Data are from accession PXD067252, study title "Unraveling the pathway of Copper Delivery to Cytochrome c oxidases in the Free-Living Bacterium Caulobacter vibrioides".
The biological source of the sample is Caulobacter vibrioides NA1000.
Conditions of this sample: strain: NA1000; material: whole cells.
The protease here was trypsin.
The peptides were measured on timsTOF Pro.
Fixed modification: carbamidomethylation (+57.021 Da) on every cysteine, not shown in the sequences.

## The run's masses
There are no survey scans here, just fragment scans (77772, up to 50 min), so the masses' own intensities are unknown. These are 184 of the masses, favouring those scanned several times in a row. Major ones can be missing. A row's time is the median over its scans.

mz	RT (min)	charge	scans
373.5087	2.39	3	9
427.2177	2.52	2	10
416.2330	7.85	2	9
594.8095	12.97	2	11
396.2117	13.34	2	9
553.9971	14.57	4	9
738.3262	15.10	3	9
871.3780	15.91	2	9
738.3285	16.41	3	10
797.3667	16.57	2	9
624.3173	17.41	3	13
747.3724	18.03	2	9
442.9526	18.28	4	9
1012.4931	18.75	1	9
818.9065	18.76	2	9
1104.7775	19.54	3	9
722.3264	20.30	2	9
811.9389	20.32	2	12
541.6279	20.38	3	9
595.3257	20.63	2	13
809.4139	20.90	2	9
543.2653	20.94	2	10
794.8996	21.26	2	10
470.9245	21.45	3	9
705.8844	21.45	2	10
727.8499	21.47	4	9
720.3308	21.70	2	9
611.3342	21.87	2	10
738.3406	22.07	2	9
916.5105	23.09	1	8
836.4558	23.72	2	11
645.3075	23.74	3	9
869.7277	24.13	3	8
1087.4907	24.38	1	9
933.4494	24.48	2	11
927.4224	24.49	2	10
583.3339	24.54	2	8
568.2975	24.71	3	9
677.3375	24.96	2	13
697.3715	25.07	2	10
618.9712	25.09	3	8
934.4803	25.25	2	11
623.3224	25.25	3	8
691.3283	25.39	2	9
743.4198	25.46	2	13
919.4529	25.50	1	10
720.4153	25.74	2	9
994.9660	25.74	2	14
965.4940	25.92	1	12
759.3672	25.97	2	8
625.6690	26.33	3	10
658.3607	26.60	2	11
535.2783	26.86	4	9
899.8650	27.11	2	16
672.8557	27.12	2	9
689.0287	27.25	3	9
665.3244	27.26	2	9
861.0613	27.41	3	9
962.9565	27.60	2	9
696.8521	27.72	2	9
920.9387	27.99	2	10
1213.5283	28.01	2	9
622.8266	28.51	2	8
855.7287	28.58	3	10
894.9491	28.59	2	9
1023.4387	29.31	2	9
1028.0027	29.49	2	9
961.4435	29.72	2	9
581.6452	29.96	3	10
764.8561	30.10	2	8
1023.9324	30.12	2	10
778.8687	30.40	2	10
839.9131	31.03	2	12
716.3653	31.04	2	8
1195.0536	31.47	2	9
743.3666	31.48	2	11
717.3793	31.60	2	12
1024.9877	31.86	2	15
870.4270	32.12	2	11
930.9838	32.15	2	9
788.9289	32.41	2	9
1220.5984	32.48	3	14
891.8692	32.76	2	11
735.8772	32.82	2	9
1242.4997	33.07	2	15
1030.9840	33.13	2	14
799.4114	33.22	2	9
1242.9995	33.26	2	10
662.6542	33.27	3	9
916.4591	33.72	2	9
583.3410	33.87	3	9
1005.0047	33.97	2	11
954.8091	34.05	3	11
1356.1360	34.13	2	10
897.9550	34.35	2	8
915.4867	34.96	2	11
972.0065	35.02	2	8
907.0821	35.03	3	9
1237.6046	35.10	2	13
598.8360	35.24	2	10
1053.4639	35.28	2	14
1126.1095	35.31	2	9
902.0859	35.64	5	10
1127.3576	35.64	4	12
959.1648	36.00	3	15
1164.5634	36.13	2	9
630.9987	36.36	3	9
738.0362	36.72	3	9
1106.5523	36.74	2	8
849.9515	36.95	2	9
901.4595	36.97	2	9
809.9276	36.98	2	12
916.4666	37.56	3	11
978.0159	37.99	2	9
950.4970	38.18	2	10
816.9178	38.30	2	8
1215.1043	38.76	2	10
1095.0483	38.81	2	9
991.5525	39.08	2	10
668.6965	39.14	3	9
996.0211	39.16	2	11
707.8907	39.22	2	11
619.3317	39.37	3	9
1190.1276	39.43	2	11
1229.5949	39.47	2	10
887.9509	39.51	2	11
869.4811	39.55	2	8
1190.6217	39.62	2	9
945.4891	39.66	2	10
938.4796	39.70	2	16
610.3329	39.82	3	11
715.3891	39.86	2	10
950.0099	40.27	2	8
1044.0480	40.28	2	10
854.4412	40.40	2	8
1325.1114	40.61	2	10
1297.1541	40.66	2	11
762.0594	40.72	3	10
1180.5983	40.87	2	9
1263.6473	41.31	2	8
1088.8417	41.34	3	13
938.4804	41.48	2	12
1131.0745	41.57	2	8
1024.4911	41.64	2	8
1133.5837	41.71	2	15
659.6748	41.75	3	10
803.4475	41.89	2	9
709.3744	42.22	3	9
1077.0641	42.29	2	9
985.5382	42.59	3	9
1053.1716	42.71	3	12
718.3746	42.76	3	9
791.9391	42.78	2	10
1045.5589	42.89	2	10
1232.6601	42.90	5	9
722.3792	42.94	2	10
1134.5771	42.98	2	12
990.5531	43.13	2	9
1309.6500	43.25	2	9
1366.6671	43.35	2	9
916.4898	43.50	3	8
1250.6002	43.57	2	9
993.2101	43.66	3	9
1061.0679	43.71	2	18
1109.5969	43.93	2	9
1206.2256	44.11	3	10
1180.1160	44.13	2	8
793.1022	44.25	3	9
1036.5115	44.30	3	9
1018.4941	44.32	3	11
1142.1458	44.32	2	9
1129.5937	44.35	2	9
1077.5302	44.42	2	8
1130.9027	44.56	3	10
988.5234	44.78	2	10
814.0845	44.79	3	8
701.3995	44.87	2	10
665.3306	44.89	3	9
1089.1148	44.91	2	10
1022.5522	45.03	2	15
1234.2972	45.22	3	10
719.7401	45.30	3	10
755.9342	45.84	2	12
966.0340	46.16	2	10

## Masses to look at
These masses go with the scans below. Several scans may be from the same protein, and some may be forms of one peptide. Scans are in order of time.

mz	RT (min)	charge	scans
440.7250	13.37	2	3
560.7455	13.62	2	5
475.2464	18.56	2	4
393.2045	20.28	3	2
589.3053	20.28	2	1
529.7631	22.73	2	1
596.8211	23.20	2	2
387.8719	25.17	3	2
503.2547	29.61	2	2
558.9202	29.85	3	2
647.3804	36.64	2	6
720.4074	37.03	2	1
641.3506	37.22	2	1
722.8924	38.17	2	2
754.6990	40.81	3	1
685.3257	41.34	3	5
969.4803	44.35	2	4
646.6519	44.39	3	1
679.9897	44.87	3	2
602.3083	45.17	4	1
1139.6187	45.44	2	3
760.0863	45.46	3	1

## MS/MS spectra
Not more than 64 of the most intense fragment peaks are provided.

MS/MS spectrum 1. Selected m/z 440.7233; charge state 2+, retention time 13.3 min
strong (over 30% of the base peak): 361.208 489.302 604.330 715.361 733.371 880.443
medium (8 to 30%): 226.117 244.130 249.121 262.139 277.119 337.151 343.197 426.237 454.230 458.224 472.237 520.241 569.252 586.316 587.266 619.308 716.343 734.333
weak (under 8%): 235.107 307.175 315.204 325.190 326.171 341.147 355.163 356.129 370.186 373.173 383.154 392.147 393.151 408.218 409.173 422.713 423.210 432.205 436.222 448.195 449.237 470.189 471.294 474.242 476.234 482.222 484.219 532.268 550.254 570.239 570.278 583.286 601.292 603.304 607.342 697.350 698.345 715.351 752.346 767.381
Explained peaks: y2 +DK 262.139, y3 +V 361.208, y4 +K 489.302, y5 +D 604.330, y6 +E 733.371, b2 +FE 277.119, b3 +D 392.147, b4 +K 520.241, b5 +V 619.308, b6 +D 734.333, y2-H2O 244.130, y3-H2O 343.197, y4-H2O 471.294, y5-H2O 586.316, y6-H2O 715.361, y6-NH3 716.343, b5-H2O 601.292, a2 249.121, parent-NH3(2+) 432.205, parent 880.443, internal EDK-H2O 355.163, internal EDK 373.173, internal DKVD 458.224, internal EDKV 472.237
Possible identities:
* FEDKVDK - very strong, 99%
Protein: DNA-directed RNA polymerase subunit beta (rpoB, B8GZW7)

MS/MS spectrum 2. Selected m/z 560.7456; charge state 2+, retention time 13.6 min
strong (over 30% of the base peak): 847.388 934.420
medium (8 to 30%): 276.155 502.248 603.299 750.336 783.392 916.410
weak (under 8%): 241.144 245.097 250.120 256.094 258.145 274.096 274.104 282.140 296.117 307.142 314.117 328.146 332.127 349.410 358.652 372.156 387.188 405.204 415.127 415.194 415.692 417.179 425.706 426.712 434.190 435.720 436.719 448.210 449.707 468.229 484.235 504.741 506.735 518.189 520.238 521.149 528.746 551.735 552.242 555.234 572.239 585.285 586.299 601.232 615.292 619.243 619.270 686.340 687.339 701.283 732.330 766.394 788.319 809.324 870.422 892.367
Explained peaks: y2 +EK 276.155, y3 +E 405.204, y4 +P 502.248, y5 +T 603.299, y6 +M[+15.9949] 750.336, y7 +P 847.388, y8 +S 934.420, b3 +GES 274.104, b5 +PM[+15.9949] 518.189, b6 +T 619.243, y2-H2O 258.145, y3-H2O 387.188, y4-H2O 484.235, y5-H2O 585.285, y6-CH4SO 686.340, y6-H2O 732.330, y7-CH4SO 783.392, y7-H2O(2+) 415.194, y8-CH4SO 870.422, y8-H2O 916.410, b3-H2O 256.094, b6-H2O 601.232, parent-CH4SO(2+) 528.746, parent-H2O(2+) 551.735, parent-NH3(2+) 552.242, internal PM[+15.9949] 245.097, internal SPM[+15.9949]-H2O 314.117, internal SPM[+15.9949] 332.127, internal PM[+15.9949]TPE 572.239, internal PM[+15.9949]TPEE 701.283
Possible identities:
* GESPM[+15.9949]TPEEK - very strong, 99%
Protein: DNA-directed RNA polymerase subunit beta (rpoB, B8GZW7)

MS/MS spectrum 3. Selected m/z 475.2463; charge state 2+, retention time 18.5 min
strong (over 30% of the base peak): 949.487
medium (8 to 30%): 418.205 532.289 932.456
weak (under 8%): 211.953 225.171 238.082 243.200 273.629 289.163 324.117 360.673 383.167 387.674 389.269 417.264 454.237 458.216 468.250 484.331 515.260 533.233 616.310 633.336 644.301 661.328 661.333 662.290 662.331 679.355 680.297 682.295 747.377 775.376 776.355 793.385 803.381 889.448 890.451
Explained peaks: y2 +NR 289.163, y3 +E 418.205, y4 +D 533.233, y5 +F 680.297, y6 +L 793.385, b3 +RLF 417.264, b4 +D 532.289, b5 +E 661.328, b6 +N 775.376, y5-H2O 662.290, y6-NH3 776.355, b4-NH3 515.260, b5-NH3 644.301, a3 389.269, a5 633.336, a6 747.377, parent 949.487
Possible identities:
* RLFDENR - very strong, 99%
Protein: DNA-directed RNA polymerase subunit beta (rpoB, B8GZW7)

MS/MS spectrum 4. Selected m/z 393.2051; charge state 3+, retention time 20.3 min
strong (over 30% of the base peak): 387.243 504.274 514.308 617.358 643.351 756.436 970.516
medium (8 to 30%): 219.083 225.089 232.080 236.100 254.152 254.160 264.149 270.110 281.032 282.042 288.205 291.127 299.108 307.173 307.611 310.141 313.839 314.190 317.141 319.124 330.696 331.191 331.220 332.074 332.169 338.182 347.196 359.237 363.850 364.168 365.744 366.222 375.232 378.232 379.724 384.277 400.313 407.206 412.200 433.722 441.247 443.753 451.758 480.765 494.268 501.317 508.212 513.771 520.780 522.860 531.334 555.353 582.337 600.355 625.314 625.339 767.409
Explained peaks: y2 +RR 331.220, y4 +SL 531.334, y5(2+) +E 330.696, y7(2+) +EL 451.758, b2 +AM[+15.9949] 219.083, y2-NH3 314.190, y4-NH3 514.308, y5-NH3 643.351, y6-NH3 756.436, y6-H2O(2+) 378.232
Possible identities:
* AM[+15.9949]GELESLRR - very strong, 98%
Protein: DNA-directed RNA polymerase subunit beta (rpoB, B8GZW7)

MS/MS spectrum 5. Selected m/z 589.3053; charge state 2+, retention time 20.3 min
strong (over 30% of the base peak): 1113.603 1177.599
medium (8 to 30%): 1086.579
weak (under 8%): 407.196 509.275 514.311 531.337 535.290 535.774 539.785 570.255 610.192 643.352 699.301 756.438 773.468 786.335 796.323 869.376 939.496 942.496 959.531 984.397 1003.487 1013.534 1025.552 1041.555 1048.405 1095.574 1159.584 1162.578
Explained peaks: y4 531.337, y6 +LE 773.468, y8 +GE 959.531, b9 1003.487, y4-NH3 514.311, y5-NH3 643.352, y6-NH3 756.438, y8-NH3 942.496, b9-CH4SO 939.496, parent 1177.599
Possible identities:
* AM[+15.9949]GELESLRR - strong, 90%
Protein: DNA-directed RNA polymerase subunit beta (rpoB, B8GZW7)

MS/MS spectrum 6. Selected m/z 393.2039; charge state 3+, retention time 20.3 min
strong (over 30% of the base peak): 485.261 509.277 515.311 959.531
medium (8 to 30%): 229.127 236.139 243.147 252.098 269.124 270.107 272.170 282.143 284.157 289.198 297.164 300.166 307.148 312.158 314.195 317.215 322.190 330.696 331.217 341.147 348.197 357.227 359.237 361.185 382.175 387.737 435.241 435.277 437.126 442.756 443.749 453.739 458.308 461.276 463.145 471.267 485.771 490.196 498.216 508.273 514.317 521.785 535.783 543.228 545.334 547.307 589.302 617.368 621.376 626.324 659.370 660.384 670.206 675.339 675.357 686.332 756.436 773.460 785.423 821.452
Explained peaks: y2 +RR 331.217, y5 +ESL 660.384, y5(2+) 330.696, y6 +L 773.460, y8 +GE 959.531, y2-NH3 314.195, y4-NH3 514.317, y6-NH3 756.436, y7-H2O(2+) 442.756, y8-H2O(2+) 471.267, b4-CH4SO 341.147, parent(2+) 589.302
Possible identities:
* AM[+15.9949]GELESLRR - strong, 90%
Protein: DNA-directed RNA polymerase subunit beta (rpoB, B8GZW7)

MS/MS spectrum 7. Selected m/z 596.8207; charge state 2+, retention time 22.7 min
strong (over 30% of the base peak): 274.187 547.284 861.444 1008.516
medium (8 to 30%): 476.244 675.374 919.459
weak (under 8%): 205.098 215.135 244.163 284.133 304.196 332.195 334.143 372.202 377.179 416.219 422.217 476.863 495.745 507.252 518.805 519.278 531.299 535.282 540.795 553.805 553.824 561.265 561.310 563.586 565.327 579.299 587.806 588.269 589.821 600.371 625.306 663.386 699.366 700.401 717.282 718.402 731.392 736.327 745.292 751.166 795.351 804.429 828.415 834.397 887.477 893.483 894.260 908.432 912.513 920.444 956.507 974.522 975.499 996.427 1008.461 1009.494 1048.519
Explained peaks: y2 +VR 274.187, y4 +SD 476.244, y5 +A 547.284, y6 +K 675.374, y8 +GE 861.444, y9 +F 1008.516, y10(2+) +I 561.310, b3 +AIF 332.195, b8 804.429, b9 +D 919.459, y8-H2O(2+) 422.217, y9-H2O(2+) 495.745, a3 304.196, parent-H2O(2+) 587.806, internal FG 205.098, internal FGE 334.143
Possible identities:
* AIFGEKASDVR - very strong, 99%
Protein: DNA-directed RNA polymerase subunit beta (rpoB, B8GZW7)

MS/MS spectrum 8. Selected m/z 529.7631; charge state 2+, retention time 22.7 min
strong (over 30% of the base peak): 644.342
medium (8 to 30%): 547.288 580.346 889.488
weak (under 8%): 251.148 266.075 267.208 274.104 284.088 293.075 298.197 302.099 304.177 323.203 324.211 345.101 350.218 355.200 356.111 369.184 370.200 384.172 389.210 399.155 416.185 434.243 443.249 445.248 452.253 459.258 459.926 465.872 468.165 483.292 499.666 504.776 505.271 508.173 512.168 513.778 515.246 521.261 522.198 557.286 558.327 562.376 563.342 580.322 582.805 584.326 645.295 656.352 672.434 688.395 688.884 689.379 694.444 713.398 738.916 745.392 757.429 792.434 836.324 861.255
Explained peaks: y5 547.288, y6 +P 644.342, y7 +L 757.429, b3 +GDE 302.099, y5-CH4SO 483.292, y6-CH4SO 580.346, b3-H2O 284.088, a3 274.104
Possible identities:
* GDELPPGVM[+15.9949]K - strong, 90%
Protein: DNA-directed RNA polymerase subunit beta (rpoB, B8GZW7)

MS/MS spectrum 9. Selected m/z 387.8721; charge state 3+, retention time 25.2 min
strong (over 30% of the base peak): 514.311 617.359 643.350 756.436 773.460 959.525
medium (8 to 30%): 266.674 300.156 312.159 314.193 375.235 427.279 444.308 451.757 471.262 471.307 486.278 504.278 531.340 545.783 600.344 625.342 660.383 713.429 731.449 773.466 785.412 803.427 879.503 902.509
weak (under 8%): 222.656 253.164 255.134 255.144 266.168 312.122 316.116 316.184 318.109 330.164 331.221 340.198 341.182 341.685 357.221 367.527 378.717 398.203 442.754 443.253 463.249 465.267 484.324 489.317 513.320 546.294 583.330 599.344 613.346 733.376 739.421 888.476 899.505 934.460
Against scan 6, the neutral mass is about 16.00 Da lighter. Recurring here: scan 6's y2, y5, y6 and y8.
Explained peaks: y2 +RR 331.221, y3 +L 444.308, y3(2+) 222.656, y4 +S 531.340, y4(2+) 266.168, y5 +E 660.383, y6 +L 773.460, y7 +E 902.509, y7(2+) 451.757, y8 +G 959.525, y9(2+) +M 545.783, y2-NH3 314.193, y3-NH3 427.279, y4-H2O 513.320, y4-NH3 514.311, y5-NH3 643.350, y6-NH3 756.436, y6-NH3(2+) 378.717, y7-H2O(2+) 442.754, y8-H2O(2+) 471.262, internal GEL 300.156, internal LES-H2O 312.159, internal LES 330.164, internal LESL 443.253
Possible identities:
* AMGELESLRR - very strong, 99%
Protein: DNA-directed RNA polymerase subunit beta (rpoB, B8GZW7)

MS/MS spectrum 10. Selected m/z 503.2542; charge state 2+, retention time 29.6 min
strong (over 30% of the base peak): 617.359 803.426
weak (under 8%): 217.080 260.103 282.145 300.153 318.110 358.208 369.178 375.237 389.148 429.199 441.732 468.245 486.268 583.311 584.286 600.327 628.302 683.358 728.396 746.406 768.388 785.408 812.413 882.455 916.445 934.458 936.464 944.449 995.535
Relative to scan 9, this peptide measures about 156.10 Da lighter. Moved by the same mass: scan 9's y4 to 375.237 (y3 here), y6 to 617.359 (y5 here), y7 to 746.406 (y6 here), y8 to 803.426 (y7 here).
Explained peaks: y3 +SLR 375.237, y5 +LE 617.359, y6 +E 746.406, y7 +G 803.426, y8 +M 934.458, b3 +AMG 260.103, b4 +E 389.148, y3-NH3 358.208, y4-H2O 486.268, y5-NH3 600.327, y6-H2O 728.396, y7-H2O 785.408, y8-H2O 916.445, internal ES 217.080, internal GEL-H2O 282.145, internal GEL 300.153, internal MGE 318.110, internal GELE 429.199
Possible identities:
* AMGELESLR - very strong, 99%
Protein: DNA-directed RNA polymerase subunit beta (rpoB, B8GZW7)

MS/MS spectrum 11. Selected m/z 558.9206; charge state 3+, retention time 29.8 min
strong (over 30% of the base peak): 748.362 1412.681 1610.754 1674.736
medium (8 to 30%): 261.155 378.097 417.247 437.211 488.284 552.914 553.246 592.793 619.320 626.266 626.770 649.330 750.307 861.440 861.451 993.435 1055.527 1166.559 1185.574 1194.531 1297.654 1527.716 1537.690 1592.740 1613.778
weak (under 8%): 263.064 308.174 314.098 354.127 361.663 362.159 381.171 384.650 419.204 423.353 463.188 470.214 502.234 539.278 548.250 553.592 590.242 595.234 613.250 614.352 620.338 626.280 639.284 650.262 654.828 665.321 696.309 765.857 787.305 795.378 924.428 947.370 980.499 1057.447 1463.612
Explained peaks: y2 +NK 261.155, y4 +GV 417.247, y5 +A 488.284, y6 +M 619.320, y7 +E 748.362, y8 +L 861.451, y10 +GH 1055.527, y11(2+) +E 592.793, y12 +I 1297.654, y12(2+) 649.330, y13 +D 1412.681, y14 +D 1527.716, b3 +M[+15.9949]DD 378.097, y9-H2O 980.499, y11-H2O 1166.559, b3-CH4SO 314.098, b7-CH4SO 750.307, parent-H2O(3+) 552.914, parent-NH3(3+) 553.246, parent 1674.736, internal IEGH 437.211
Possible identities:
* M[+15.9949]DDIEGHLEMAGVNK - very strong, 99%
Protein: DNA-directed RNA polymerase subunit beta (rpoB, B8GZW7)

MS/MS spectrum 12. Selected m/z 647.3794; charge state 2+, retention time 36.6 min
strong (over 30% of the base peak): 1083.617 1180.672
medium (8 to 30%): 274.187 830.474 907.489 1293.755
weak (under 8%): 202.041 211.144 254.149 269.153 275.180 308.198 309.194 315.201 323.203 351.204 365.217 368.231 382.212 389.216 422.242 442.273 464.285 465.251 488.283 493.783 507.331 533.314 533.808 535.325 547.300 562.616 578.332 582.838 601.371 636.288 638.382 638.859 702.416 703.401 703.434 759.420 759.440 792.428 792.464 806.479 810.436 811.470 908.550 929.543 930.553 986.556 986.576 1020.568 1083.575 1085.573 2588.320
Explained peaks: y2 +VR 274.187, y3 +D 389.216, y4 +V 488.283, y5 +I 601.371, y6 +T 702.416, y7 +G 759.440, y8 +A 830.474, y9 +V 929.543, y10 +G 986.556, y10(2+) 493.783, y11 +P 1083.617, y12 +P 1180.672, b2 +LP 211.144, b3 +P 308.198, b4 +G 365.217, b5 +V 464.285, b6 +A 535.325, b9 +GTI 806.479, b11 +VD 1020.568, y11-H2O(2+) 533.314, a6 507.331, parent-H2O(2+) 638.382, parent-NH3(2+) 638.859, parent 1293.755, internal PGV 254.149, internal PPGV 351.204, internal PGVAG 382.212, internal PPGVA 422.242
Possible identities:
* LPPGVAGTIVDVR - very strong, 99%
Protein: DNA-directed RNA polymerase subunit beta (rpoB, B8GZW7)

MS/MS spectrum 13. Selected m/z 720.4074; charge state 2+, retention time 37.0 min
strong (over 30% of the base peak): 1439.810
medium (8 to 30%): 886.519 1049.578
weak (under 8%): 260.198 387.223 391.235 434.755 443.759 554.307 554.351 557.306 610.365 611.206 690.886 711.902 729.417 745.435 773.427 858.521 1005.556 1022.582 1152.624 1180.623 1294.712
Explained peaks: y2 +LK 260.198, y3 +M 391.235, y4 +Y 554.307, b6 610.365, b7 +Y 773.427, b7(2+) 387.223, b8 +I 886.519, b8(2+) 443.759, b9 +Y 1049.578, b10 +M 1180.623, b8-H2O(2+) 434.755, a7 745.435, a8 858.521, a10 1152.624, parent-NH3(2+) 711.902, parent 1439.810
Possible identities:
* RPVTVGYIYMLK - strong, 90%
Protein: DNA-directed RNA polymerase subunit beta (rpoB, B8GZW7)

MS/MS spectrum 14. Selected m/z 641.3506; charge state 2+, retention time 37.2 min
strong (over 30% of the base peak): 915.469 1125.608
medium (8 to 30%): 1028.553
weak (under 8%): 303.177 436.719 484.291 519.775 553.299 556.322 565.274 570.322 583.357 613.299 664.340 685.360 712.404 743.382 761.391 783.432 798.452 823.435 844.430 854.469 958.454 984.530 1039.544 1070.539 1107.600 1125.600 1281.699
Explained peaks: y3 +GAR 303.177, y5 +FD 565.274, y6 +V 664.340, y7 +P 761.391, y8 +T[-18.0106] 844.430, y9 +A 915.469, y10 +I 1028.553, y11 +P 1125.608, y7-H2O 743.382, parent 1281.699
Possible identities:
* GVPIAT[-18.0106]PVFDGAR - strong, 90%
Protein: DNA-directed RNA polymerase subunit beta (rpoB, B8GZW7)

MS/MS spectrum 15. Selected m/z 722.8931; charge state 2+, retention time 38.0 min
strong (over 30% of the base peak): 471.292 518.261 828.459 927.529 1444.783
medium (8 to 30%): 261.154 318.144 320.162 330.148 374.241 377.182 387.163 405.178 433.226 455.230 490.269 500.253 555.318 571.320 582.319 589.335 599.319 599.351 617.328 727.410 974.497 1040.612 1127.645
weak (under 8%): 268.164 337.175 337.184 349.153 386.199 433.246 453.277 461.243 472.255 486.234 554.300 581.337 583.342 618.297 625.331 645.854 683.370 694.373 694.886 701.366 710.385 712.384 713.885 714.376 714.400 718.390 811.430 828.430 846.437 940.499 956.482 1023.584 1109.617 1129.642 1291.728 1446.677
Explained peaks: y3 +GGK 261.154, y4 +L 374.241, y5 +P 471.292, y6 +Q 599.351, y7 +Q 727.410, y8 +T 828.459, y9 +V 927.529, y10 +L 1040.612, y11 +S 1127.645, y12(2+) +Y 645.854, b3 +GPY 318.144, b4 +S 405.178, b5 +L 518.261, b6 +V 617.328, b8 +TQ 846.437, b9 +Q 974.497, y6-NH3 582.319, y7-NH3 710.385, y8-NH3 811.430, y10-NH3 1023.584, y11-H2O(2+) 555.318, b4-H2O 387.163, b5-H2O 500.253, b6-H2O 599.319, b8-H2O 828.430, b9-H2O 956.482, a4 377.182, a5 490.269, a6 589.335, parent-H2O(2+) 713.885, parent-NH3(2+) 714.376, parent 1444.783, internal PLG 268.164, internal PYSL 461.243
Possible identities:
* GPYSLVTQQPLGGK - very strong, 99%
Protein: DNA-directed RNA polymerase subunit beta (rpoB, B8GZW7)

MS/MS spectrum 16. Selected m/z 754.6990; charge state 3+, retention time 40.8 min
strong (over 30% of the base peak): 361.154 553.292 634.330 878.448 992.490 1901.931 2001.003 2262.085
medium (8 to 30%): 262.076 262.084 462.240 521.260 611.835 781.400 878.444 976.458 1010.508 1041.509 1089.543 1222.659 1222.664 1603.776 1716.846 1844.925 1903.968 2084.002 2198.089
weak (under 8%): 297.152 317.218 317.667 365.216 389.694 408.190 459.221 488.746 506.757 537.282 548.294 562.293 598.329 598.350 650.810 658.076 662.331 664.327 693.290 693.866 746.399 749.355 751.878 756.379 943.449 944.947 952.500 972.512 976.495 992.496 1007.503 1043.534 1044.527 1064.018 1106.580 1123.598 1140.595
Explained peaks: y3 +LGK 317.218, y6 +CAN 662.331, y9 +GWA 976.458, y9(2+) 488.746, y10 +L 1089.543, y12(2+) +TH 664.327, y14 +FE 1603.776, y15 +I 1716.846, y16 +Q 1844.925, y17 +G 1901.931, y18 +V 2001.003, b2 +M[+15.9949]N 262.084, b3 +V 361.154, y18-NH3(2+) 992.490, parent 2262.085
Possible identities:
* M[+15.9949]NVGQIFETHLGWACANLGK - very strong, 99%
Protein: DNA-directed RNA polymerase subunit beta (rpoB, B8GZW7)

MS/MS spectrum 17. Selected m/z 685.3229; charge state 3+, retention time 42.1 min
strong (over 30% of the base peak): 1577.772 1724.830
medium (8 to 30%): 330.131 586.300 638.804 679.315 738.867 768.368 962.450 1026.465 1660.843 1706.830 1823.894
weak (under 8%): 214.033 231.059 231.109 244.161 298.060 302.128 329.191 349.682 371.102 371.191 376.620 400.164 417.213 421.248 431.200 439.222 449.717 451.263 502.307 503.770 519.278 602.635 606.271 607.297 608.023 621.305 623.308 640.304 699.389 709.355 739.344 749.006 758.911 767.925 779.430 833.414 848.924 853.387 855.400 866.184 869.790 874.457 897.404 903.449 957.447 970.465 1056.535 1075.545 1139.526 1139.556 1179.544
Explained peaks: y5 621.305, y6 +F 768.368, y7 +E 897.404, y8 +E 1026.465, y9 +I 1139.526, y10(2+) +H 638.804, y12(2+) +SI 738.867, y13 +T 1577.772, y14 +F 1724.830, y15 +V 1823.894, b2 +DD 231.059, b3 +V 330.131, y3-CH4SO 329.191, y7-CH4SO 833.414, y9-CH4SO 1075.545, y14-CH4SO 1660.843, y14-H2O 1706.830, y15-H2O(2+) 903.449, parent-H2O(3+) 679.315, internal SIHI 451.263
Possible identities:
* DDVFTSIHIEEFEVM[+15.9949]AR - very strong, 99%
Protein: DNA-directed RNA polymerase subunit beta (rpoB, B8GZW7)

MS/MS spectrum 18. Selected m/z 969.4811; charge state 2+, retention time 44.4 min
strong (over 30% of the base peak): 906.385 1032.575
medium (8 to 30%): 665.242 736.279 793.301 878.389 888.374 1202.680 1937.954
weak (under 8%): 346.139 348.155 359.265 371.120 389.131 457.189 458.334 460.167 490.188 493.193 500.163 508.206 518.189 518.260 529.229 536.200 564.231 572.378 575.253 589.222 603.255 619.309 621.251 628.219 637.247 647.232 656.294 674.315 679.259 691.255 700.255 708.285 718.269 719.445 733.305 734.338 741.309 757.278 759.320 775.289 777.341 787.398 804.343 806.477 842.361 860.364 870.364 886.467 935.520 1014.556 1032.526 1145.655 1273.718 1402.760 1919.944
Explained peaks: y3 +LVK 359.265, y4 +V 458.334, y5 +N 572.378, y6 +F 719.445, y7 +S 806.477, y8 +E 935.520, y9 +P 1032.575, y10 +I 1145.655, y11 +G 1202.680, y12 +A 1273.718, y13 +E 1402.760, b4 389.131, b5 +F 536.200, b6 +E 665.242, b7 +A 736.279, b8 +G 793.301, b9 +I 906.385, y9-H2O 1014.556, b4-H2O 371.120, b5-H2O 518.189, b6-H2O 647.232, b7-H2O 718.269, b8-H2O 775.289, b9-H2O 888.374, a5 508.206, a6 637.247, a7 708.285, a9 878.389, parent 1937.954, internal FEA 348.155, internal DTFE 493.193, internal PESFNV 674.315
Possible identities:
* GDDTFEAGIPESFNVLVK - very strong, 99%
Protein: DNA-directed RNA polymerase subunit beta (rpoB, B8GZW7)

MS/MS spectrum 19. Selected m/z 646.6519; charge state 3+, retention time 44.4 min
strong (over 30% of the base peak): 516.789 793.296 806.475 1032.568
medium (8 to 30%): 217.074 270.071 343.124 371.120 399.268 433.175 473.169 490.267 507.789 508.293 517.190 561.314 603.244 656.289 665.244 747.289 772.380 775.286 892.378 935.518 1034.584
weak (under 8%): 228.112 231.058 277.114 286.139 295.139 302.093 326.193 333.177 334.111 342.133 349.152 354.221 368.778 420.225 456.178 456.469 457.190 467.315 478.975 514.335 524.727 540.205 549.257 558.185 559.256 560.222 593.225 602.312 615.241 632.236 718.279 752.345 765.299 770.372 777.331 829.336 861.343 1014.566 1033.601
Same neutral mass as scan 18, at another charge and at about the same time. Shared peaks include that scan's b6, b8, y7, y8 and y9.
Explained peaks: y7 806.475, y8 +E 935.518, y9 +P 1032.568, y9(2+) 516.789, b6 665.244, b8 +AG 793.296, y9-H2O 1014.566, b3-H2O 270.071, b4-H2O 371.120, b8-H2O 775.286, a8 765.299, internal DD 231.058, internal SFN 349.152
Possible identities:
* GDDTFEAGIPESFNVLVK - strong, 90%
Protein: DNA-directed RNA polymerase subunit beta (rpoB, B8GZW7)

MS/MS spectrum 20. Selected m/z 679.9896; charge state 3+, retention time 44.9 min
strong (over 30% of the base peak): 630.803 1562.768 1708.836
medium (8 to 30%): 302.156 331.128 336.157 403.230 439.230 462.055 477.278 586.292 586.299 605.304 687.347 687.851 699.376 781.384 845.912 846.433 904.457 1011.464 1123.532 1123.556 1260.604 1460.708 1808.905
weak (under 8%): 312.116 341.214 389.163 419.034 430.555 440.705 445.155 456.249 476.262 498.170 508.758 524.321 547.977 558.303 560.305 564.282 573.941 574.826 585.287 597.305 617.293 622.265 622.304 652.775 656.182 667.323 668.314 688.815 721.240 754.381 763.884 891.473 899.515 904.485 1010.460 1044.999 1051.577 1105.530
Compared with scan 17, this peptide measures about 16.00 Da lighter. Moved by the same mass, divided by the ion's charge: that scan's y5 to 605.304, y8 to 1010.460, y10(2+) to 630.803, y14 to 1708.836.
Explained peaks: y4 476.262, y5 +E 605.304, y8 +EEF 1010.460, y9 +I 1123.556, y10 +H 1260.604, y10(2+) 630.803, y11(2+) +I 687.347, y12 +S 1460.708, y13(2+) +T 781.384, y14 +F 1708.836, y15(2+) +V 904.457, y9-H2O 1105.530, y14-H2O(2+) 845.912, b3-H2O 312.116, internal FTS 336.157, internal TSIH 439.230, y11(2+) iso1 687.851
Possible identities:
* DDVFTSIHIEEFEVMAR - very strong, 99%
Protein: DNA-directed RNA polymerase subunit beta (rpoB, B8GZW7)

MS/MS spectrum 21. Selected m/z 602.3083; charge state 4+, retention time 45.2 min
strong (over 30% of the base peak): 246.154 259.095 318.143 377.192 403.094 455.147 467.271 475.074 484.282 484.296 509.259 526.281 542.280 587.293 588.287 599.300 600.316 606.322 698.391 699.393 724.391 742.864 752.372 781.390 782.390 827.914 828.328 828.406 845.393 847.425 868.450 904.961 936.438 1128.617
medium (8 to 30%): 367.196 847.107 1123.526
Explained peaks: y2 +AR 246.154, y3 +M 377.192, y6 +FEV 752.372, y9 +IEE 1123.526, y13(2+) 781.390, b4 484.282, b5 +D 599.300, b6 +V 698.391, b13(3+) 509.259, b14(2+) +E 827.914, y5-H2O 587.293, y5-NH3 588.287, b7-NH3 828.406, b10-H2O 1128.617
Possible identities:
* IVRDDVFTSIHIEEFEVMAR - strong, 90%
Protein: DNA-directed RNA polymerase subunit beta (rpoB, B8GZW7)

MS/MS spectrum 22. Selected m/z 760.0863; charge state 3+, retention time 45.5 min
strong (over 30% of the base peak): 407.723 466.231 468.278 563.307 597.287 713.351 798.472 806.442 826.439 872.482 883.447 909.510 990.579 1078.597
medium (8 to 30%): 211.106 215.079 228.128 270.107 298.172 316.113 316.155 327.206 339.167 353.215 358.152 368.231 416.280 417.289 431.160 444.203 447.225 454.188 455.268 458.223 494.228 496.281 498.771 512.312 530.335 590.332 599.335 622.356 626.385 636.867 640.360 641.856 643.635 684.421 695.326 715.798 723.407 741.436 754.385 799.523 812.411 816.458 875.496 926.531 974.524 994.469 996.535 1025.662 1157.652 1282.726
Explained peaks: y4 416.280, y8 798.472, y9 +Q 926.531, y13(2+) 641.856, b7 713.351, b8 +V 812.411, b9 +A 883.447, b10 +I 996.535, y6-H2O 626.385, y9-NH3 909.510, b2-NH3 211.106, b4-H2O 454.188, b7-H2O 695.326, internal PGD 270.107, internal DEA 316.113
Possible identities:
* NLDEAGIVAIGAEVQPGDILVGK - strong, 90%
Protein: DNA-directed RNA polymerase subunit beta (rpoB, B8GZW7)

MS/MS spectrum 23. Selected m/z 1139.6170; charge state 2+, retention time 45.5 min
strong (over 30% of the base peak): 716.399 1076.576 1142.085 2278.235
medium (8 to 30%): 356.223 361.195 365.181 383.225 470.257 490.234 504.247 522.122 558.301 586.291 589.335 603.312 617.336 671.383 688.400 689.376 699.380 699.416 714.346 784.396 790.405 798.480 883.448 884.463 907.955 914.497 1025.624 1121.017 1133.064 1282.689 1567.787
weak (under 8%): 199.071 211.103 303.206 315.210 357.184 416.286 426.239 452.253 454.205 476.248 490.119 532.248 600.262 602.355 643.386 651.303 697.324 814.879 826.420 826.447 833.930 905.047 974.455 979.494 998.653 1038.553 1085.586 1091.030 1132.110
The same neutral mass as scan 22, at another charge and at about the same time. The peaks in common include scan 22's b9, y4 and y8.
Explained peaks: y3 +VGK 303.206, y4 +L 416.286, y8 798.480, y13 1282.689, b6 600.262, b9 +IVA 883.448, b10-NH3 979.494, parent 2278.235
Possible identities:
* NLDEAGIVAIGAEVQPGDILVGK - strong, 90%
Protein: DNA-directed RNA polymerase subunit beta (rpoB, B8GZW7)

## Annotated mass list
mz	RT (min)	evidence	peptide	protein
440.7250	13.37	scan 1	FEDKVDK	rpoB
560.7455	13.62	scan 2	GESPM[+15.9949]TPEEK	rpoB
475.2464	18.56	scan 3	RLFDENR	rpoB
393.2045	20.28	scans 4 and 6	AM[+15.9949]GELESLRR	rpoB
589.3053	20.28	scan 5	AM[+15.9949]GELESLRR	rpoB
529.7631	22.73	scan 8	GDELPPGVM[+15.9949]K	rpoB
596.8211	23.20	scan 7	AIFGEKASDVR	rpoB
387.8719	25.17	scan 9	AMGELESLRR	rpoB
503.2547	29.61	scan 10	AMGELESLR	rpoB
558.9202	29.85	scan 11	M[+15.9949]DDIEGHLEMAGVNK	rpoB
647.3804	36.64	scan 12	LPPGVAGTIVDVR	rpoB
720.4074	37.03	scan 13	RPVTVGYIYMLK	rpoB
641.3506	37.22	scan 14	GVPIAT[-18.0106]PVFDGAR	rpoB
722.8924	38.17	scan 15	GPYSLVTQQPLGGK	rpoB
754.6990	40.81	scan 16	M[+15.9949]NVGQIFETHLGWACANLGK	rpoB
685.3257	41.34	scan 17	DDVFTSIHIEEFEVM[+15.9949]AR	rpoB
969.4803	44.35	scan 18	GDDTFEAGIPESFNVLVK	rpoB
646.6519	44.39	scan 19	GDDTFEAGIPESFNVLVK	rpoB
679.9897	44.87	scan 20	DDVFTSIHIEEFEVMAR	rpoB
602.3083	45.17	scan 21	IVRDDVFTSIHIEEFEVMAR	rpoB
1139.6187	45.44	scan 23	NLDEAGIVAIGAEVQPGDILVGK	rpoB
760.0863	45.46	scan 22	NLDEAGIVAIGAEVQPGDILVGK	rpoB

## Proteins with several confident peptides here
- Scans 1, 2, 3, 4, 5, 6, 7, 8, 9, 10, 11, 12, 13, 14, 15, 16, 17, 18, 19, 20, 21, 22 and 23: 17 peptides of DNA-directed RNA polymerase subunit beta (rpoB, B8GZW7). These scans cover residues 828-847, 870-892, 897-906, 910-920, 926-938, 1025-1040, 1047-1053, 1057-1066, 1125-1144, 1193-1220, 1237-1248, 1263-1276 and 1325-1342 of its 1356 residues.